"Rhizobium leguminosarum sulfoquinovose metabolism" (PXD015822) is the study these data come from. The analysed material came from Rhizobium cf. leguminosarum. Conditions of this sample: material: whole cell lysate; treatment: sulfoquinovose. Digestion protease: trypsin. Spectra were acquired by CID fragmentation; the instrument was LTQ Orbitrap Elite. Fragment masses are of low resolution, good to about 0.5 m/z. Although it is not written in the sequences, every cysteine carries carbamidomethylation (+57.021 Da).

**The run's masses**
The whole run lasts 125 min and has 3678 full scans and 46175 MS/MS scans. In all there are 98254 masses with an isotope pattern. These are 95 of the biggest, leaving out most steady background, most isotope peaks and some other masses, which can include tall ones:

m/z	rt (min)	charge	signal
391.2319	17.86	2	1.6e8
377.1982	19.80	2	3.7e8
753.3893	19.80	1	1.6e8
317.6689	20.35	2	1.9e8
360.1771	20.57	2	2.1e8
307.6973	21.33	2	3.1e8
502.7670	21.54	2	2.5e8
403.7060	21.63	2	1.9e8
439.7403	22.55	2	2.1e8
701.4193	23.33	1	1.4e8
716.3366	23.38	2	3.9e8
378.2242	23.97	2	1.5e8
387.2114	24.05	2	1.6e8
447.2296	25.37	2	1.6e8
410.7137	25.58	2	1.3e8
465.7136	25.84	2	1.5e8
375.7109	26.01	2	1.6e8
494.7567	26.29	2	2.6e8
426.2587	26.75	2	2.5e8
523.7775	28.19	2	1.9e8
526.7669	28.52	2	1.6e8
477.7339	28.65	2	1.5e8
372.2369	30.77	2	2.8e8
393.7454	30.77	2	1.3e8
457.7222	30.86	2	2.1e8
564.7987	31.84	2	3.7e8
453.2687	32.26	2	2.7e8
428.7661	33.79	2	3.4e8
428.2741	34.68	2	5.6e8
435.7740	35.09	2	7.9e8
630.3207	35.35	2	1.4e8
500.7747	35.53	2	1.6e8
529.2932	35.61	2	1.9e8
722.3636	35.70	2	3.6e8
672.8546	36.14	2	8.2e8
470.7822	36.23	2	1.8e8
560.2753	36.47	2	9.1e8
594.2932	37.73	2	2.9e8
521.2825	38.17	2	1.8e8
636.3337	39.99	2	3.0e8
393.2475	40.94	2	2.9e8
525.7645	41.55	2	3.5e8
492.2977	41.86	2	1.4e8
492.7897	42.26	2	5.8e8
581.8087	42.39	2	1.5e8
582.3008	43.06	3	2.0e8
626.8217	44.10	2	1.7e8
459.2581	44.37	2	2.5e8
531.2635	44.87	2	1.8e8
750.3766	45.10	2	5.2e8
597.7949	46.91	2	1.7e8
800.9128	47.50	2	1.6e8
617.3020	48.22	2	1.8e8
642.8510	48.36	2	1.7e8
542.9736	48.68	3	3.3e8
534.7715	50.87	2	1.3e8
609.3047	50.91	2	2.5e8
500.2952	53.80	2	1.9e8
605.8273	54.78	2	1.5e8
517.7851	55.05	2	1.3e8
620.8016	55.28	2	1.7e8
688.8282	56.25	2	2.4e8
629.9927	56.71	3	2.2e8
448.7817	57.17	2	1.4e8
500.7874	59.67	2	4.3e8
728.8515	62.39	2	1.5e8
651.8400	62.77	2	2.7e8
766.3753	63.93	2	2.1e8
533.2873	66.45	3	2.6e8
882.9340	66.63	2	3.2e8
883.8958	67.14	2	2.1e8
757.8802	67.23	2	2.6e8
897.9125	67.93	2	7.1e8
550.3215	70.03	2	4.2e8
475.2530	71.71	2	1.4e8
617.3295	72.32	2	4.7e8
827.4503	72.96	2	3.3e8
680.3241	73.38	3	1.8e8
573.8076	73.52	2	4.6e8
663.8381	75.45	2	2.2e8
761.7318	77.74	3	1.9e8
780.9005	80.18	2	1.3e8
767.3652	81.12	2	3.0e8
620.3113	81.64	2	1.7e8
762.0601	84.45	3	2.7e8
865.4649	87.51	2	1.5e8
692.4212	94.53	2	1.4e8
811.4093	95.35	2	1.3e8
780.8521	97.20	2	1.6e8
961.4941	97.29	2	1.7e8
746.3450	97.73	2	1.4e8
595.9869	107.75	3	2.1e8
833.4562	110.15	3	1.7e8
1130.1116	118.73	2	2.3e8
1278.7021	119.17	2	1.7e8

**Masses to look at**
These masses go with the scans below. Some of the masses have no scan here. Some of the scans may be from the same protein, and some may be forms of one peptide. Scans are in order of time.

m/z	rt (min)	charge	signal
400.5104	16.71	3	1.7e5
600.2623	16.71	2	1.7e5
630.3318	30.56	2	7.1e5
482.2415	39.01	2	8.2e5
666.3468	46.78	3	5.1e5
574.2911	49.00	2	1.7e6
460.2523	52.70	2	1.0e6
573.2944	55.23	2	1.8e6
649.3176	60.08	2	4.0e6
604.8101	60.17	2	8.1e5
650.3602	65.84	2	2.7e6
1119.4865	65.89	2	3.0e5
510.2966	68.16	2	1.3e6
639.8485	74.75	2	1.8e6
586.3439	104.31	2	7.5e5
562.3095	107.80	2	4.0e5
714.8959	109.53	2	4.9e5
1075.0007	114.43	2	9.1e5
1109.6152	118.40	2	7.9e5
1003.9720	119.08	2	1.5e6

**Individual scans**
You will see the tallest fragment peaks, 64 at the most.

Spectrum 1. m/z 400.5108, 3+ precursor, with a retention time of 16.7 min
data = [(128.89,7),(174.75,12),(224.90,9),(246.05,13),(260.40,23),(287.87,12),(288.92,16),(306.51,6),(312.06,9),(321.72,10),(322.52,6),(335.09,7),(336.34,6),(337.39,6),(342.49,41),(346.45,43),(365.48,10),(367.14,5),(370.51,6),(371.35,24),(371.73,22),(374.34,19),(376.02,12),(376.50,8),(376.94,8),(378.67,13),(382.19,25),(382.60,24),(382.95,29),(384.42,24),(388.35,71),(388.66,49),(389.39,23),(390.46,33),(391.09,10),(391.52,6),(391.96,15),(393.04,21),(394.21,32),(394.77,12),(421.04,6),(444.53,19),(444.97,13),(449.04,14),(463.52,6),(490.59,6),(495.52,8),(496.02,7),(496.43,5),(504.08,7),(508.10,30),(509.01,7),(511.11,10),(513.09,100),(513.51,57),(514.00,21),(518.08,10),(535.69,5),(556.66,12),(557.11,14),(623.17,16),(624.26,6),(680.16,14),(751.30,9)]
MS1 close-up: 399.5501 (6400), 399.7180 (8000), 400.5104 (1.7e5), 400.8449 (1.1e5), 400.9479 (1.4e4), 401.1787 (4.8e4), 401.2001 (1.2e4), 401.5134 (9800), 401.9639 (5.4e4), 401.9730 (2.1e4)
Peak assignments: {"246.05": "y2 +AR", "393.04": "y3 +F", "508.10": "y4 +D", "623.17": "y5 +D", "680.16": "y6 +G", "751.30": "y7 +A", "444.53": "y8++ +H", "557.11": "y10++ +SH", "371.73": "y10+++", "449.04": "b4", "260.40": "b5++ +A", "288.92": "b6++ +G", "346.45": "b7++ +D", "367.14": "y7-H2O++", "421.04": "a4", "312.06": "b3 or y5++", "342.49": "y9+++ or b10+++", "376.02": "y7++ or y3-NH3", "513.09": "y9++ or b10++", "509.01": "y4 M+1", "624.26": "y5 M+1"}
Best hit: SSHHAGDDFAR - 0.99
From: Lipoyl synthase (lipA, B5ZNB1, Rhizobium leguminosarum)

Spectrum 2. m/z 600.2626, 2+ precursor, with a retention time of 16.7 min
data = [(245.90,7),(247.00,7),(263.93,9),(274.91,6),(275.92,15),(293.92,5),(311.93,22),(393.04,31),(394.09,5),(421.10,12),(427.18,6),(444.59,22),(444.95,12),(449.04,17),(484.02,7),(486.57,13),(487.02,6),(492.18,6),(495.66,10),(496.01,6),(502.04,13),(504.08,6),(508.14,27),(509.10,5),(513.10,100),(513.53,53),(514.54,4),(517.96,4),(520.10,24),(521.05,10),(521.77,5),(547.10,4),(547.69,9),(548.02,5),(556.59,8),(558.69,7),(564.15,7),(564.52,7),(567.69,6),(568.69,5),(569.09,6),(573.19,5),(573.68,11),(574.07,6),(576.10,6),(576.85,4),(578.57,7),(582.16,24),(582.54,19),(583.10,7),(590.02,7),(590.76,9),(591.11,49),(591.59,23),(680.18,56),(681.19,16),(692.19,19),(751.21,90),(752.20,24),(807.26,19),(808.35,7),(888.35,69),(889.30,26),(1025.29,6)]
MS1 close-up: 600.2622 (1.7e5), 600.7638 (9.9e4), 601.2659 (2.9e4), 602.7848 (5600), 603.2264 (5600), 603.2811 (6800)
The same neutral mass as scan 1, in a different charge state and at about the same time. The peaks in common include scan 1's b4, y2, y3, y4, y6, y7 and y8++.
Peak assignments: {"245.90": "y2 +AR", "393.04": "y3 +F", "508.14": "y4 +D", "680.18": "y6 +GD", "751.21": "y7 +A", "888.35": "y8 +H", "444.59": "y8++", "556.59": "y10++ +SH", "311.93": "b3 +SSH", "449.04": "b4 +H", "520.10": "b5 +A", "692.19": "b7 +GD", "807.26": "b8 +D", "547.69": "y10-H2O++", "293.92": "b3-H2O", "502.04": "b5-H2O", "421.10": "a4", "513.10": "y9++ or b10++", "591.11": "parent-H2O++", "394.09": "y3 M+1", "509.10": "y4 M+1", "521.05": "b5 M+1", "681.19": "y6 M+1", "752.20": "y7 M+1", "808.35": "b8 M+1", "889.30": "y8 M+1"}
Best hit: SSHHAGDDFAR - 0.99
From: Lipoyl synthase (lipA, B5ZNB1, Rhizobium leguminosarum)

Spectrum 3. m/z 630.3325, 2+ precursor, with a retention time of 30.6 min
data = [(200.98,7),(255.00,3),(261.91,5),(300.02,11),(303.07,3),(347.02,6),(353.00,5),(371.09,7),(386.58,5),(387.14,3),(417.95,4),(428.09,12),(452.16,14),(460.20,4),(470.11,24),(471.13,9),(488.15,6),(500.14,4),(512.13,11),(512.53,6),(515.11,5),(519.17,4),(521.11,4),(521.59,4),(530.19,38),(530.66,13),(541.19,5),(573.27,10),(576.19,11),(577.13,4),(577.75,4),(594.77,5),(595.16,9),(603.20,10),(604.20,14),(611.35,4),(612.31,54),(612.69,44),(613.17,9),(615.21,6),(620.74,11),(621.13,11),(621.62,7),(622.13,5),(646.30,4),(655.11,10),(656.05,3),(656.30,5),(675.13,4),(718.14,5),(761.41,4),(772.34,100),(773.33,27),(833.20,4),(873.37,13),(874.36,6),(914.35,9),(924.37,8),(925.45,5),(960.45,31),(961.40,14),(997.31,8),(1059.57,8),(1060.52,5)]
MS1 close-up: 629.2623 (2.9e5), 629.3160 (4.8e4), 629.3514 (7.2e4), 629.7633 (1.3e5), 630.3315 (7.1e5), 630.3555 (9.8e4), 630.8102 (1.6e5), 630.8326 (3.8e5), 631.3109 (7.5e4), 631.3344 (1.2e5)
Peak assignments: {"303.07": "y2 +QR", "519.17": "y4 +SE", "576.19": "y5 +G", "772.34": "y7 +PV", "873.37": "y8 +T", "960.45": "y9 +S", "1059.57": "y10 +V", "530.19": "y10++", "200.98": "b2 +SI", "300.02": "b3 +V", "387.14": "b4 +S", "488.15": "b5 +T", "470.11": "b5-H2O", "460.20": "a5", "621.13": "parent-H2O++", "471.13": "b5-H2O M+1", "577.13": "y5 M+1", "773.33": "y7 M+1", "874.36": "y8 M+1", "961.40": "y9 M+1", "1060.52": "y10 M+1"}
Best hit: SIVSTPVGSEQR - 0.99
From: Uncharacterized protein (A4U53_18380, A0A179BUF5, Rhizobium leguminosarum)

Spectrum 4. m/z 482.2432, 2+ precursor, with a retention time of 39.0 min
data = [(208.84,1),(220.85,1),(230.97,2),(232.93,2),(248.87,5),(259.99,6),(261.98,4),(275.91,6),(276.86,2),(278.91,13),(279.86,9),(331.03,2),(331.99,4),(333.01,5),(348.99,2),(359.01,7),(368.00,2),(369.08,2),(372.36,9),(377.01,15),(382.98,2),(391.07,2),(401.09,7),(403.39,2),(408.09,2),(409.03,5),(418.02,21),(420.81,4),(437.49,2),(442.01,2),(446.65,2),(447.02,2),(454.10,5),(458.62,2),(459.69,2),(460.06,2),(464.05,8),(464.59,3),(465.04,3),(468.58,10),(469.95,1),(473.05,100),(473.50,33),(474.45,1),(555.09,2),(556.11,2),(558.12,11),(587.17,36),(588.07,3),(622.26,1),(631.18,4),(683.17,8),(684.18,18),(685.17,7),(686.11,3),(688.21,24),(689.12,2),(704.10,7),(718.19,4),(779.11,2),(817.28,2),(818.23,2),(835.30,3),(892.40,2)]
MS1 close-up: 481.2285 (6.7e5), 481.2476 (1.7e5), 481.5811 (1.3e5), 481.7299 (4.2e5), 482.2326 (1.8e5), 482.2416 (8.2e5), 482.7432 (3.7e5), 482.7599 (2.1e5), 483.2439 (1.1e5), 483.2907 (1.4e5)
Peak assignments: {"259.99": "y2 +LK", "587.17": "y5 +PDD", "688.21": "y6 +T", "835.30": "y7 +F", "418.02": "y7++", "275.91": "b3 +AGF", "377.01": "b4 +T", "704.10": "b7 +PDD", "359.01": "b4-H2O", "348.99": "a4", "473.05": "parent-H2O++", "588.07": "y5 M+1", "689.12": "y6 M+1"}
Best hit: AGFTPDDLK - 0.85
From: Uncharacterized protein (A4U53_18380, A0A179BUF5, Rhizobium leguminosarum)

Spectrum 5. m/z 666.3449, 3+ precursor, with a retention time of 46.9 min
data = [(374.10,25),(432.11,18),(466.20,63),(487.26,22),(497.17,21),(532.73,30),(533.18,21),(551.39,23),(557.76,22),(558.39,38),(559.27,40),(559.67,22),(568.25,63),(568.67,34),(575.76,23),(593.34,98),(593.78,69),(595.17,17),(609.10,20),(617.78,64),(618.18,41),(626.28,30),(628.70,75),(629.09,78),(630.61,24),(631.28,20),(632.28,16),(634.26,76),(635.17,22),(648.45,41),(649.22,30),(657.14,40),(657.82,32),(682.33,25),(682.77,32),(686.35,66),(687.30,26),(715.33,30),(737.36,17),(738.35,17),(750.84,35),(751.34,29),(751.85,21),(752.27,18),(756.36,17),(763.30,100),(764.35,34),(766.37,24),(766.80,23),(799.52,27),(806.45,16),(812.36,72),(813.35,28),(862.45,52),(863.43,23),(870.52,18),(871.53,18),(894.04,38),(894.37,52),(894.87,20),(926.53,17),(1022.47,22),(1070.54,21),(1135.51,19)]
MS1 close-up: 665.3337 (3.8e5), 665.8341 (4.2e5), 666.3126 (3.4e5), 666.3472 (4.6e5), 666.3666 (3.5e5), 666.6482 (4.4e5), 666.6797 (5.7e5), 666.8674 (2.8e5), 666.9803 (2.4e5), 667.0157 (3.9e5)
Peak assignments: {"466.20": "y4", "626.28": "y5 +C", "763.30": "y6 +H", "862.45": "y7 +V", "593.34": "y10++ +PII", "715.33": "y12++ +ED", "750.84": "y13++ +A", "894.37": "y16++ +SAQ", "628.70": "y17+++ +P", "497.17": "b5", "812.36": "b8 +AED", "1022.47": "b10 +PI", "1135.51": "b11 +I", "568.67": "b11++", "617.78": "b12++ +V", "686.35": "b13++ +H", "766.37": "b14++ +C", "559.27": "b11-H2O++", "764.35": "y6 M+1", "813.35": "b8 M+1"}
Best hit: LPSAQAEDPIIVHCPPPR - 0.99
From: Uncharacterized protein (A4U53_18380, A0A179BUF5, Rhizobium leguminosarum)

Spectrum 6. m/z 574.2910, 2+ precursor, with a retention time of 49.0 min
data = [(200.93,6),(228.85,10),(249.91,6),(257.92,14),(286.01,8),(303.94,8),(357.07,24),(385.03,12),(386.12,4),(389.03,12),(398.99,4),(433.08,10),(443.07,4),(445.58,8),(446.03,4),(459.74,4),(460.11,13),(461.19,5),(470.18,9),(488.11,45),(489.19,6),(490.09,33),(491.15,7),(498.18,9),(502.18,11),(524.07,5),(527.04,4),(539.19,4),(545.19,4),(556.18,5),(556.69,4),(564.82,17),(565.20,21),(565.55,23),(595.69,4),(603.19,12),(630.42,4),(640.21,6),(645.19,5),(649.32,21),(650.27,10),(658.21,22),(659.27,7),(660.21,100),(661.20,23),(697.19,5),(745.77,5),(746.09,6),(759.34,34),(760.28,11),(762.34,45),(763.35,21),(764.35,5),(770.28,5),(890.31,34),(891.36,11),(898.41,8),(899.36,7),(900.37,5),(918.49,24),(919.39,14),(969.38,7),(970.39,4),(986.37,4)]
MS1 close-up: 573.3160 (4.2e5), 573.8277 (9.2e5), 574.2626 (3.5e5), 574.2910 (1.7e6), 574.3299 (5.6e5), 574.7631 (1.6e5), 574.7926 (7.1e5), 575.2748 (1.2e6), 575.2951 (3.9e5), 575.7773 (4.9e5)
Peak assignments: {"303.94": "y2 +ER", "433.08": "y3 +E", "490.09": "y4 +G", "603.19": "y5 +L", "660.21": "y6 +G", "759.34": "y7 +V", "890.31": "y8 +M", "445.58": "y8++", "502.18": "y9++ +I", "257.92": "b3 +SGI", "389.03": "b4 +M", "488.11": "b5 +V", "545.19": "b6 +G", "658.21": "b7 +L", "286.01": "y2-H2O", "986.37": "y9-NH3", "470.18": "b5-H2O", "640.21": "b7-H2O", "697.19": "b8-H2O", "460.11": "a5", "565.20": "parent-H2O++", "489.19": "b5 M+1", "491.15": "y4 M+1", "659.27": "b7 M+1", "661.20": "y6 M+1", "760.28": "y7 M+1", "891.36": "y8 M+1"}
Best hit: SGIMVGLGEER - 0.99
From: Lipoyl synthase (lipA, B5ZNB1, Rhizobium leguminosarum)

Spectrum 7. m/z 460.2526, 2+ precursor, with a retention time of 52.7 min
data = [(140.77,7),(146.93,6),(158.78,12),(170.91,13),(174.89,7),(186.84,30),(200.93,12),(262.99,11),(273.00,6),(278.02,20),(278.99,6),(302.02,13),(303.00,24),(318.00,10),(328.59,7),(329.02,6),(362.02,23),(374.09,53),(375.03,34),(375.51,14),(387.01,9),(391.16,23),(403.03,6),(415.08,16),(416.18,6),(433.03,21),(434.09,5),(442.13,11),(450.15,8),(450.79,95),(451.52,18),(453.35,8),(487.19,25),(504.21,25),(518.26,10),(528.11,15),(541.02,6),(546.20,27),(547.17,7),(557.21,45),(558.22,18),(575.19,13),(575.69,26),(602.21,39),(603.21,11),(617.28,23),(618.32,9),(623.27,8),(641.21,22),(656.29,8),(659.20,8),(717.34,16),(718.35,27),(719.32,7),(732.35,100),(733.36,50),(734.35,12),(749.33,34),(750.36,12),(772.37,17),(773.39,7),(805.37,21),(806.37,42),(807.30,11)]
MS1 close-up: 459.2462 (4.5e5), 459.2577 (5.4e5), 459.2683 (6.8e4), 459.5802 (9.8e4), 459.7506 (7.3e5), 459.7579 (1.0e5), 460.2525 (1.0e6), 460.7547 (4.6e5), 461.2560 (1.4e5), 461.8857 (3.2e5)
Peak assignments: {"174.89": "y1 +R", "303.00": "y3 +GA", "374.09": "y4 +A", "487.19": "y5 +I", "602.21": "y6 +D", "749.33": "y7 +F", "806.37": "y8 +G", "170.91": "b2 +IG", "318.00": "b3 +F", "433.03": "b4 +D", "546.20": "b5 +I", "617.28": "b6 +A", "415.08": "b4-H2O", "528.11": "b5-H2O", "656.29": "b7-H2O", "717.34": "a8", "450.79": "parent-H2O++", "416.18": "b4-H2O M+1", "434.09": "b4 M+1", "547.17": "b5 M+1", "603.21": "y6 M+1", "618.32": "b6 M+1", "750.36": "y7 M+1", "807.30": "y8 M+1"}
Best hit: IGFDIAGAR - 0.80; else LGFDLAGAR - 0.20
The sequence fits with Ile and with Leu.
From: Uncharacterized protein (A4U53_18380, A0A179BUF5, Rhizobium leguminosarum)

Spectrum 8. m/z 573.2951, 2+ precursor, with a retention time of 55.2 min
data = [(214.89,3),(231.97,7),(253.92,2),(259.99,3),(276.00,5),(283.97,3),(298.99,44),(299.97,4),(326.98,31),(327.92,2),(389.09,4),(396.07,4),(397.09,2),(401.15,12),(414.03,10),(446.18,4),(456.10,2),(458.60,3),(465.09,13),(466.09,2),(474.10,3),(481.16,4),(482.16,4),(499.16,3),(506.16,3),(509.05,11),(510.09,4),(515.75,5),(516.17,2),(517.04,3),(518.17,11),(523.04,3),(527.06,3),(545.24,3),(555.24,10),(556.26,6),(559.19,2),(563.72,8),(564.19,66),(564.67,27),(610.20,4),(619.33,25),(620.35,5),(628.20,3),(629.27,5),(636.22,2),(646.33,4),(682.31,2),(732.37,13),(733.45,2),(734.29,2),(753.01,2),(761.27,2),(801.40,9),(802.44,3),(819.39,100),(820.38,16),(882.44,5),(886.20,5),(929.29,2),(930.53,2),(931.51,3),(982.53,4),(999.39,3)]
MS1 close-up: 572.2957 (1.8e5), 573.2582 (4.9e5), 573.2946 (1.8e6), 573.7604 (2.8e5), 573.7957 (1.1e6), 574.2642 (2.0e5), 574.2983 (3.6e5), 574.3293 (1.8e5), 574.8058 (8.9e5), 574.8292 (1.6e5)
Peak assignments: {"276.00": "y2 +TR", "389.09": "y3 +L", "518.17": "y4 +E", "619.33": "y5 +T", "732.37": "y6 +I", "819.39": "y7 +S", "326.98": "b2 +YY", "414.03": "b3 +S", "527.06": "b4 +I", "628.20": "b5 +T", "801.40": "y7-H2O", "401.15": "y7-H2O++", "396.07": "b3-H2O", "509.05": "b4-H2O", "610.20": "b5-H2O", "298.99": "a2", "499.16": "a4", "564.19": "parent-H2O++", "510.09": "b4-H2O M+1", "620.35": "y5 M+1", "733.45": "y6 M+1", "802.44": "y7-H2O M+1", "820.38": "y7 M+1"}
Best hit: YYSITELTR - 0.99
From: MerR family DNA-binding transcriptional regulator (ELI03_10630, A0A3S3W8V1, Rhizobium leguminosarum)

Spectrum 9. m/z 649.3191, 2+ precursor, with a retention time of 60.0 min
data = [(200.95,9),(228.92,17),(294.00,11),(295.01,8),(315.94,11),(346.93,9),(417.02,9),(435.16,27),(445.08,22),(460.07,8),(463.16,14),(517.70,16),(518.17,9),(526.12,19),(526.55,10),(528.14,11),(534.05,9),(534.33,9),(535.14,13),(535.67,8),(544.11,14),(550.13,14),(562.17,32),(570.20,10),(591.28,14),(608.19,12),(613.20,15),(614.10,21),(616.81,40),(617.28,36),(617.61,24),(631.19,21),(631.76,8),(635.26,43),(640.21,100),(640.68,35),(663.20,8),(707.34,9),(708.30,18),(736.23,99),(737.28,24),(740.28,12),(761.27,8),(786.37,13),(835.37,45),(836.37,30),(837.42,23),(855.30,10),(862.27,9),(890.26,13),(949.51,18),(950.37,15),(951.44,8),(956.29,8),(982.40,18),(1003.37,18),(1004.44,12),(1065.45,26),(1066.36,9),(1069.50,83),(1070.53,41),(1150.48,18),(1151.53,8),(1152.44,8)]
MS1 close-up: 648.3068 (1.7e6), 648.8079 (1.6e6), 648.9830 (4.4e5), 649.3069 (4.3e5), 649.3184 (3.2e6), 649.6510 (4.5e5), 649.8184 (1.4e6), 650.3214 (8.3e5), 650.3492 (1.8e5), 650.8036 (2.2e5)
Peak assignments: {"294.00": "y2 +FK", "635.26": "y5 +PDE", "736.23": "y6 +T", "835.37": "y7 +V", "982.40": "y8 +F", "1069.50": "y9 +S", "535.67": "y9++", "228.92": "b2 +VE", "463.16": "b4 +SF", "562.17": "b5 +V", "663.20": "b6 +T", "445.08": "b4-H2O", "435.16": "a4", "640.21": "parent-H2O++", "737.28": "y6 M+1", "836.37": "y7 M+1", "1070.53": "y9 M+1"}
Best hit: VESFVTPDEFK - 0.99
From: Lipoyl synthase (lipA, B5ZNB1, Rhizobium leguminosarum)

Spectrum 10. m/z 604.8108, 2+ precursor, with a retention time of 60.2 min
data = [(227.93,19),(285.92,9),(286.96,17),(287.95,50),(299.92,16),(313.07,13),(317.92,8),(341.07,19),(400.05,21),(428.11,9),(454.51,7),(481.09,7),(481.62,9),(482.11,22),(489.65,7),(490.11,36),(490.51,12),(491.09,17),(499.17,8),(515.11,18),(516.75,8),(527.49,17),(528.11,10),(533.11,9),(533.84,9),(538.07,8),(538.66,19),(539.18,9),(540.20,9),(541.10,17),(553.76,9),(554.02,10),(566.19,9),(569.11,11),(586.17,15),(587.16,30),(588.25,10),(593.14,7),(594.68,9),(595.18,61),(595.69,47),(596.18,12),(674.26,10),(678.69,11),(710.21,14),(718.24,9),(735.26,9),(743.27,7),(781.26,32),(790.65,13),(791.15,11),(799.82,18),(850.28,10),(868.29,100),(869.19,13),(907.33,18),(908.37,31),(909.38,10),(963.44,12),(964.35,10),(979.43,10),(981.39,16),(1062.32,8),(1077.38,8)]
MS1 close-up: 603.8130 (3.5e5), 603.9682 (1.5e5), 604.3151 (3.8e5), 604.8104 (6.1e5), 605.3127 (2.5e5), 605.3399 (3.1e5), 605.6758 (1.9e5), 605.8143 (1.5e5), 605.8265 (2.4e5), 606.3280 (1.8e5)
Peak assignments: {"595.18": "y5", "710.21": "y6 +D", "781.26": "y7 +A", "868.29": "y8 +S", "981.39": "y9 +I", "227.93": "b3 +GGL", "341.07": "b4 +I", "428.11": "b5 +S", "499.17": "b6 +A", "1062.32": "b11", "850.28": "y8-H2O", "481.09": "b6-H2O", "743.27": "b8-H2O", "313.07": "a4", "400.05": "a5", "586.17": "a7", "963.44": "b10 or y9-H2O", "595.69": "parent-H2O++", "869.19": "y8 M+1"}
Best hit: GGLISADFDSVK - 0.95
From: Uncharacterized protein (A4U53_18380, A0A179BUF5, Rhizobium leguminosarum)

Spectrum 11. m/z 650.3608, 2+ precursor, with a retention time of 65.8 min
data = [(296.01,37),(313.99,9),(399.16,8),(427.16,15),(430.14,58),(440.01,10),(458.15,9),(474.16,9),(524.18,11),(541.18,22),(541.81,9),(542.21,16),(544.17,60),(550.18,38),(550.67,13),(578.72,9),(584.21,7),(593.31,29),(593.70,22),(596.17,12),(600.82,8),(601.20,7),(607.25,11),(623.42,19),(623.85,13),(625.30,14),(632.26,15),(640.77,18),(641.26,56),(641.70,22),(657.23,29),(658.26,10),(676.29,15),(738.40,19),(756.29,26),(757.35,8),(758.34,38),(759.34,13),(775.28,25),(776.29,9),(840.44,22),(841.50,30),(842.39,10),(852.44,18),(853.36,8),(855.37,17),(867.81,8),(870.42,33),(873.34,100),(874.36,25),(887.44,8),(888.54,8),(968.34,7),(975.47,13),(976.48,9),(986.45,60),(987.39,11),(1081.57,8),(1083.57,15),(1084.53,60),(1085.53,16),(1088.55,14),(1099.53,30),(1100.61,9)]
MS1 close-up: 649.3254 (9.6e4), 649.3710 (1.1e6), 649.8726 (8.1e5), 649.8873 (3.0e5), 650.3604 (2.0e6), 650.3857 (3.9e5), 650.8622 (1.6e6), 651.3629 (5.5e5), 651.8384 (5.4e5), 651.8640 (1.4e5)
Peak assignments: {"430.14": "y4", "544.17": "y5 +N", "657.23": "y6 +I", "758.34": "y7 +T", "873.34": "y8 +D", "986.45": "y9 +L", "1099.53": "y10 +I", "550.18": "y10++", "600.82": "y11++ +T", "313.99": "b3 +VTI", "427.16": "b4 +L", "542.21": "b5 +D", "756.29": "b7 +TI", "870.42": "b8 +N", "855.37": "y8-H2O", "968.34": "y9-H2O", "524.18": "b5-H2O", "625.30": "b6-H2O", "738.40": "b7-H2O", "852.44": "b8-H2O", "399.16": "a4", "641.26": "parent-H2O++", "658.26": "y6 M+1", "757.35": "b7 M+1", "759.34": "y7 M+1", "874.36": "y8 M+1", "987.39": "y9 M+1", "1100.61": "y10 M+1"}
Best hit: VTILDTINPDAK - 0.99
From: Lipoyl synthase (lipA, B5ZNB1, Rhizobium leguminosarum)

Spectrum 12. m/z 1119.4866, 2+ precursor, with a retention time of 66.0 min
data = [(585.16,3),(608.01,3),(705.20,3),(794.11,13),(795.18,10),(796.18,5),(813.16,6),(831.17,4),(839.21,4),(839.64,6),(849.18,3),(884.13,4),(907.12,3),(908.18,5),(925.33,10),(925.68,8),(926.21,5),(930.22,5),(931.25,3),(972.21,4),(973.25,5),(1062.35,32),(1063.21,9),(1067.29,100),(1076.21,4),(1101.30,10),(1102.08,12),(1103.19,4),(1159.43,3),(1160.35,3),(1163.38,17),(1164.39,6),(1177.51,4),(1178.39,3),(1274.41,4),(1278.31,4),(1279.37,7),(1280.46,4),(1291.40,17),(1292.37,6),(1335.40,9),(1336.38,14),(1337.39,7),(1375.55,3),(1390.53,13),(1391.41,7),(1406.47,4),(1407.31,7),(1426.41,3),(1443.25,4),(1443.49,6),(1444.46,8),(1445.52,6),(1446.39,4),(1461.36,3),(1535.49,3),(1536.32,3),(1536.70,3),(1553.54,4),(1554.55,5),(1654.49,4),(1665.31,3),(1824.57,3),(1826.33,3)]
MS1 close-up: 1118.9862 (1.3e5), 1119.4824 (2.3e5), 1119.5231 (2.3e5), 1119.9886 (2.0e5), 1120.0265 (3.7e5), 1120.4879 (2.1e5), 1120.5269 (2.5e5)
Peak assignments: {"608.01": "y4", "794.11": "y6 +GE", "907.12": "y7 +I", "1278.31": "y10 +CPN", "1335.40": "y11 +G", "1406.47": "y12 +A", "1535.49": "y13 +E", "1824.57": "y15 +CE", "1062.35": "y18++ +VTV", "831.17": "b7", "1443.49": "b13", "813.16": "b7-H2O", "1426.41": "b13-NH3", "1101.30": "b10-H2O or y9-NH3", "1536.32": "y13 M+1"}
Best hit: LVTVCEEAGCPNIGECWDK picked at isotope +1 - 0.99
From: Lipoyl synthase (lipA, B5ZNB1, Rhizobium leguminosarum)

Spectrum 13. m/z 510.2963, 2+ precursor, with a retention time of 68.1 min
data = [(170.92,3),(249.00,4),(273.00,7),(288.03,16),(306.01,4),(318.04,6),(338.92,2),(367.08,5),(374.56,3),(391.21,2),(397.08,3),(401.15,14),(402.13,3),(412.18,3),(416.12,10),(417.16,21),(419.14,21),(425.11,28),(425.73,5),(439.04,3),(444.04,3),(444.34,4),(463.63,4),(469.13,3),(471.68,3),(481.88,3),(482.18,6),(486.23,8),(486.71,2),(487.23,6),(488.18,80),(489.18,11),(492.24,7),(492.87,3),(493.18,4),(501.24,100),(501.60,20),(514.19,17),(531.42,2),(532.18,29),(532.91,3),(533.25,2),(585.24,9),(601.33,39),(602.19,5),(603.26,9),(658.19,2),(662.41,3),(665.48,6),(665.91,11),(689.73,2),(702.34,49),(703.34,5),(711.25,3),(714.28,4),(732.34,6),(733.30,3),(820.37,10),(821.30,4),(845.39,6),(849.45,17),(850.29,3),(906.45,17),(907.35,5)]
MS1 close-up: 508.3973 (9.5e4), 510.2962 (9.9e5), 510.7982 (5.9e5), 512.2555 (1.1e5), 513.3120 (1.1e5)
Peak assignments: {"288.03": "y2 +IR", "417.16": "y3 +E", "488.18": "y4 +A", "601.33": "y5 +I", "702.34": "y6 +T", "849.45": "y7 +F", "425.11": "y7++", "906.45": "y8 +G", "318.04": "b3 +IGF", "419.14": "b4 +T", "532.18": "b5 +I", "603.26": "b6 +A", "732.34": "b7 +E", "845.39": "b8 +I", "416.12": "y7-H2O++", "401.15": "b4-H2O", "514.19": "b5-H2O", "585.24": "b6-H2O", "714.28": "b7-H2O", "501.24": "parent-H2O++", "402.13": "b4-H2O M+1", "489.18": "y4 M+1", "602.19": "y5 M+1", "703.34": "y6 M+1", "733.30": "b7 M+1", "850.29": "y7 M+1", "907.35": "y8 M+1"}
Best hit: IGFTIAEIR - 0.99
From: MerR family DNA-binding transcriptional regulator (ELI03_10630, A0A3S3W8V1, Rhizobium leguminosarum)

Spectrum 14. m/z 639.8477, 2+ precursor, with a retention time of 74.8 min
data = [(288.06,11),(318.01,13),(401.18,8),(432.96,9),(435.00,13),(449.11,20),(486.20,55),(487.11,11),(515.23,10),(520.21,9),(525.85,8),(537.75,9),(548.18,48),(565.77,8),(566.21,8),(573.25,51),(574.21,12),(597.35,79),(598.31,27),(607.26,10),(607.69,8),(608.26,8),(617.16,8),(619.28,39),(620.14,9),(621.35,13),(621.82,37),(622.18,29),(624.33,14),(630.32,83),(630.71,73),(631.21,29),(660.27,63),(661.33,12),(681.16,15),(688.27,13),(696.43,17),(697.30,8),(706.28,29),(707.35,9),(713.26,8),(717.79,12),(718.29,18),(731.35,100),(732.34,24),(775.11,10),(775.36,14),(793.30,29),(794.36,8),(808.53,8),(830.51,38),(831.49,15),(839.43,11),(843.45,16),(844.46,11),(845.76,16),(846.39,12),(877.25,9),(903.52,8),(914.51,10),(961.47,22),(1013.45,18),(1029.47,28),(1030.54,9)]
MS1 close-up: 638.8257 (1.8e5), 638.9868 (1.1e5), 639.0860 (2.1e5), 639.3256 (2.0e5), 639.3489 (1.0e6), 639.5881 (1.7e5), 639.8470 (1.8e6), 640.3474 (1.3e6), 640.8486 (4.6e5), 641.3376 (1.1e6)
Peak assignments: {"486.20": "y4", "573.25": "y5 +S", "660.27": "y6 +S", "731.35": "y7 +A", "830.51": "y8 +V", "961.47": "y9 +M", "537.75": "y10++ +L", "318.01": "b3 +GFL", "449.11": "b4 +M", "548.18": "b5 +V", "619.28": "b6 +A", "706.28": "b7 +S", "793.30": "b8 +S", "688.27": "b7-H2O", "775.36": "b8-H2O", "520.21": "a5", "630.71": "parent-H2O++", "487.11": "y4 M+1", "574.21": "y5 M+1", "620.14": "b6 M+1", "661.33": "y6 M+1", "707.35": "b7 M+1", "732.34": "y7 M+1", "794.36": "b8 M+1", "831.49": "y8 M+1"}
Best hit: GFLMVASSPLTR - 0.98
From: Lipoyl synthase (lipA, B5ZNB1, Rhizobium leguminosarum)

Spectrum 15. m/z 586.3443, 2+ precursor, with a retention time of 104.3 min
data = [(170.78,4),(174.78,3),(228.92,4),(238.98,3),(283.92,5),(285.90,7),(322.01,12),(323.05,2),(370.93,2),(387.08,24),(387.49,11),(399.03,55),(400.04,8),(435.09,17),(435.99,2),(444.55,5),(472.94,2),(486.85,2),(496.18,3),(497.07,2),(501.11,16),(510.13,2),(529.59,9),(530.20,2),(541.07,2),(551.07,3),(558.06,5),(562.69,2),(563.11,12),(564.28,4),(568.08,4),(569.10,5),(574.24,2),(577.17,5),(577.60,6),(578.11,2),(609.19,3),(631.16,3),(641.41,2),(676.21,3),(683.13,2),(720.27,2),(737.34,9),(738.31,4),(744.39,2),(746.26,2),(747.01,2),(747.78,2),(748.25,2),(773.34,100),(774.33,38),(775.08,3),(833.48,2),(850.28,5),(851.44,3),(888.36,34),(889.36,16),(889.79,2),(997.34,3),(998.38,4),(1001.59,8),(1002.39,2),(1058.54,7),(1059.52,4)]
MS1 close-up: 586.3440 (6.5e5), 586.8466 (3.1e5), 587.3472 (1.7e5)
Peak assignments: {"174.78": "y1 +R", "322.01": "y2 +F", "435.09": "y3 +L", "563.11": "y4 +Q", "676.21": "y5 +L", "773.34": "y6 +P", "387.08": "y6++", "888.36": "y7 +D", "444.55": "y7++", "1001.59": "y8 +L", "501.11": "y8++", "1058.54": "y9 +G", "529.59": "y9++", "170.78": "b2 +LG", "283.92": "b3 +L", "399.03": "b4 +D", "496.18": "b5 +P", "609.19": "b6 +L", "737.34": "b7 +Q", "850.28": "b8 +L", "997.34": "b9 +F", "577.17": "parent-H2O++", "400.04": "b4 M+1", "435.99": "y3 M+1", "564.28": "y4 M+1", "738.31": "b7 M+1", "774.33": "y6 M+1", "851.44": "b8 M+1", "889.36": "y7 M+1", "1059.52": "y9 M+1"}
Best hit: LGLDPLQLFR - 0.99
From: Uncharacterized protein (A4U53_18380, A0A179BUF5, Rhizobium leguminosarum)

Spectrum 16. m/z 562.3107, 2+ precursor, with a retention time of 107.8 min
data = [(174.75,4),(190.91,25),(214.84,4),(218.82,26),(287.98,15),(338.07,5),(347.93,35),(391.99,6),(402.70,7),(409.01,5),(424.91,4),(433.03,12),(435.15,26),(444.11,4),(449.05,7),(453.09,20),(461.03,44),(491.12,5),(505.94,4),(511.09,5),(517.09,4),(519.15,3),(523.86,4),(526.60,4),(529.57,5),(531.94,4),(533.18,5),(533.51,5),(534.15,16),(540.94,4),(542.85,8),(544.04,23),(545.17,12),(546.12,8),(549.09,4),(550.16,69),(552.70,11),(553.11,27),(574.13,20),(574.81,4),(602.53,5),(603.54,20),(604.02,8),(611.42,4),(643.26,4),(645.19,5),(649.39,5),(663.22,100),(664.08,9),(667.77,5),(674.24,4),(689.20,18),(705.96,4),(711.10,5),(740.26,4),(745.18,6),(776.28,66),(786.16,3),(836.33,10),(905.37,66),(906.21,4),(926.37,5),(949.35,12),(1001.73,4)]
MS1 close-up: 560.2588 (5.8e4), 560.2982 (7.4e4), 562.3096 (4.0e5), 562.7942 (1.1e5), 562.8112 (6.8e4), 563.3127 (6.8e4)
Peak assignments: {"287.98": "y2 +LR", "435.15": "y3 +F", "550.16": "y4 +D", "663.22": "y5 +L", "776.28": "y6 +I", "905.37": "y7 +E", "453.09": "y7++", "526.60": "y8++ +F", "218.82": "b2 +AF", "347.93": "b3 +E", "461.03": "b4 +I", "574.13": "b5 +L", "689.20": "b6 +D", "836.33": "b7 +F", "949.35": "b8 +L", "533.18": "y4-NH3", "645.19": "y5-H2O", "190.91": "a2", "553.11": "parent-H2O++", "664.08": "y5 M+1", "906.21": "y7 M+1"}
Best hit: AFEILDFLR - 0.99
From: IclR family transcriptional regulator (BMW22_36645, A0A1L3ZNJ3, Rhizobium leguminosarum)

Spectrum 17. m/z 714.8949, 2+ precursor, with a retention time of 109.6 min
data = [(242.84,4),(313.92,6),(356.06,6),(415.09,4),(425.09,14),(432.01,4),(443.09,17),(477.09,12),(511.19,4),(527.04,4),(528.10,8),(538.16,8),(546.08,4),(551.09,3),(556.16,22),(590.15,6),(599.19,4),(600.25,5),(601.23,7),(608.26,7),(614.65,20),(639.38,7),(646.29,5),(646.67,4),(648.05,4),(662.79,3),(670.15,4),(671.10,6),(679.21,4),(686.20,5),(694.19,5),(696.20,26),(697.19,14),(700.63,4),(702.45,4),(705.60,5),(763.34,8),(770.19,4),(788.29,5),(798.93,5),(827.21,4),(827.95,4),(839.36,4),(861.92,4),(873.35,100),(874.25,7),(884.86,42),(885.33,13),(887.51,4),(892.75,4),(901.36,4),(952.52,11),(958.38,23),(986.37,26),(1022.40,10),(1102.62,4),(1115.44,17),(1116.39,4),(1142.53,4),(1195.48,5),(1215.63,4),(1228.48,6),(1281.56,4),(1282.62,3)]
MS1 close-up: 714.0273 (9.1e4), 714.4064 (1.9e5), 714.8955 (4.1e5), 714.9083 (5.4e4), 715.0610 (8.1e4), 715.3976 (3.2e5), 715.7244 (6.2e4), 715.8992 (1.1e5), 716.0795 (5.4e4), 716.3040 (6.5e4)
Peak assignments: {"477.09": "y4", "590.15": "y5 +I", "873.35": "y7 +PW", "986.37": "y8 +L", "1115.44": "y9 +E", "1228.48": "y10 +L", "614.65": "y10++", "313.92": "b3 +SLL", "443.09": "b4 +E", "556.16": "b5 +L", "839.36": "b7 +PW", "952.52": "b8 +I", "1195.48": "b10 +GW", "425.09": "b4-H2O", "538.16": "b5-H2O", "415.09": "a4", "528.10": "a5", "874.25": "y7 M+1", "1116.39": "y9 M+1"}
Best hit: SLLELPWIGWSK - 0.99
From: Uncharacterized protein (A4U53_18380, A0A179BUF5, Rhizobium leguminosarum)

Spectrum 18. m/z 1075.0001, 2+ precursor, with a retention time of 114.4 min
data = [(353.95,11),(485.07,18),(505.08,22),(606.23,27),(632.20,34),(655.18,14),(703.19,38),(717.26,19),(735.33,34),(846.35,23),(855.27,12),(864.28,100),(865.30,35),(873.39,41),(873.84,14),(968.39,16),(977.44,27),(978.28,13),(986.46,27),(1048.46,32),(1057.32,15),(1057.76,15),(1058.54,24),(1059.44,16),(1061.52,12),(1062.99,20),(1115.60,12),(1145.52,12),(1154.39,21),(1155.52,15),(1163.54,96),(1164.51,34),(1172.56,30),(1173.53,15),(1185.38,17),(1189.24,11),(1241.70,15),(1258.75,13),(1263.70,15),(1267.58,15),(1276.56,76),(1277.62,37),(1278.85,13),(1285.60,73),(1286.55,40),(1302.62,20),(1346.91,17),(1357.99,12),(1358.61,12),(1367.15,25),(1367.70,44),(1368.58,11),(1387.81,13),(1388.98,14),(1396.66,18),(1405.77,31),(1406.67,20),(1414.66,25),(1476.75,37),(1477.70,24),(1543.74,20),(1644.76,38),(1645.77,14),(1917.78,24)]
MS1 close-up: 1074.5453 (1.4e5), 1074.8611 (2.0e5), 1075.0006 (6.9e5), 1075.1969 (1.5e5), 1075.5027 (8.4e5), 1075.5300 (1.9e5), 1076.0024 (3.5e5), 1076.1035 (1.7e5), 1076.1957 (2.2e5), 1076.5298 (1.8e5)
Peak assignments: {"606.23": "y5", "735.33": "y6 +E", "864.28": "y7 +E", "977.44": "y8 +I", "1048.46": "y9 +A", "1163.54": "y10 +D", "1276.56": "y11 +L", "1405.77": "y12 +E", "703.19": "y12++", "1476.75": "y13 +A", "873.39": "b8", "986.46": "b9 +L", "1172.56": "b11 +DA", "1285.60": "b12 +I", "1414.66": "b13 +E", "1543.74": "b14 +E", "1644.76": "b15 +T", "1917.78": "b17 +CL", "717.26": "y6-H2O", "846.35": "y7-H2O", "1145.52": "y10-H2O", "655.18": "b6-H2O", "855.27": "b8-H2O", "968.39": "b9-H2O", "1267.58": "b12-H2O", "1396.66": "b13-H2O", "865.30": "y7 M+1", "978.28": "y8 M+1", "1164.51": "y10 M+1", "1173.53": "b11 M+1", "1277.62": "y11 M+1", "1286.55": "b12 M+1", "1406.67": "y12 M+1", "1477.70": "y13 M+1", "1645.77": "b15 M+1"}
Best hit: DIDDTLAELDAIEETCLGR - 0.99
From: MerR family DNA-binding transcriptional regulator (ELI03_10630, A0A3S3W8V1, Rhizobium leguminosarum)

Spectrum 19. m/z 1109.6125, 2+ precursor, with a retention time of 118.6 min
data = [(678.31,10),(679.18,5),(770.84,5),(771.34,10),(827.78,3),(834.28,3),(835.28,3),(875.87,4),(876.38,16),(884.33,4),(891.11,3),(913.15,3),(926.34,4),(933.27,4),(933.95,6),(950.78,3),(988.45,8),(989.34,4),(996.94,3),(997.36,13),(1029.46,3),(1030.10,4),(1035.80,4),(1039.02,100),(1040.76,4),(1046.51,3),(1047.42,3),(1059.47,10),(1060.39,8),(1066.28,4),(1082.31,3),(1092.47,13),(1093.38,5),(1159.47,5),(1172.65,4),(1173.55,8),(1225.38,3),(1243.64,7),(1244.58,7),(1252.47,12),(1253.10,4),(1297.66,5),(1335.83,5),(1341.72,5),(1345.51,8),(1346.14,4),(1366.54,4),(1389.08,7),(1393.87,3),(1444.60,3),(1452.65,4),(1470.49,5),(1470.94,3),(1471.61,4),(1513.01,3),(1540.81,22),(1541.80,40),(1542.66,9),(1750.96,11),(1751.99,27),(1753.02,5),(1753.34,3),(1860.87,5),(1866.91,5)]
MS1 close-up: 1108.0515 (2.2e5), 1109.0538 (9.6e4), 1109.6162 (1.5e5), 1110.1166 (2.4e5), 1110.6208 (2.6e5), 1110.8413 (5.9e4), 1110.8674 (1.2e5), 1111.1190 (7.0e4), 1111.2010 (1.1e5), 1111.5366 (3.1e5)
Peak assignments: -
Best hit: not identified

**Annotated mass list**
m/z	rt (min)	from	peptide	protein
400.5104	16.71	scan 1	SSHHAGDDFAR	lipA
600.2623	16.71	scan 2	SSHHAGDDFAR	lipA
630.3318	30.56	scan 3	SIVSTPVGSEQR	Uncharacterized protein (A0A179BUF5)
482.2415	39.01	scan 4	AGFTPDDLK	Uncharacterized protein (A0A179BUF5)
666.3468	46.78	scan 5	LPSAQAEDPIIVHCPPPR	Uncharacterized protein (A0A179BUF5)
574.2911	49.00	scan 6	SGIMVGLGEER	lipA
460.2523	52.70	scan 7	IGFDIAGAR (I or L uncertain)	Uncharacterized protein (A0A179BUF5)
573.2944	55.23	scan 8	YYSITELTR	MerR family DNA-binding transcriptional regulator (A0A3S3W8V1)
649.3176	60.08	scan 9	VESFVTPDEFK	lipA
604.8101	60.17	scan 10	GGLISADFDSVK	Uncharacterized protein (A0A179BUF5)
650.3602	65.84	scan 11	VTILDTINPDAK	lipA
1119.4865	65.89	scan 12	LVTVCEEAGCPNIGECWDK picked at isotope +1	lipA
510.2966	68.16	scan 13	IGFTIAEIR	MerR family DNA-binding transcriptional regulator (A0A3S3W8V1)
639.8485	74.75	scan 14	GFLMVASSPLTR	lipA
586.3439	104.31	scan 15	LGLDPLQLFR	Uncharacterized protein (A0A179BUF5)
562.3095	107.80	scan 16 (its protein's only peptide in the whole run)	AFEILDFLR	IclR family transcriptional regulator (A0A1L3ZNJ3) (rests on one peptide)
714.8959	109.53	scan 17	SLLELPWIGWSK	Uncharacterized protein (A0A179BUF5)
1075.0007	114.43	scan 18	DIDDTLAELDAIEETCLGR	MerR family DNA-binding transcriptional regulator (A0A3S3W8V1)
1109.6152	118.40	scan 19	unknown	-
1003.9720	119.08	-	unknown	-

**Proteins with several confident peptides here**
- Scans 1, 2, 6, 9, 11, 12 and 14: 6 peptides of Lipoyl synthase (lipA, B5ZNB1, Rhizobium leguminosarum). These scans cover residues 2-13, 57-75, 224-234, 267-277 and 287-309 of its 323 residues.
- Scans 3, 4, 5, 7, 10, 15 and 17: 7 peptides of Uncharacterized protein (A4U53_18380, A0A179BUF5, Rhizobium leguminosarum). These scans cover residues 22-39, 135-144, 524-532, 620-628, 764-775, 817-828 and 993-1004 of its 1132 residues.
- Scans 8, 13 and 18: 3 peptides of MerR family DNA-binding transcriptional regulator (ELI03_10630, A0A3S3W8V1, Rhizobium leguminosarum). These scans cover residues 6-14, 60-68 and 104-122 of its 130 residues.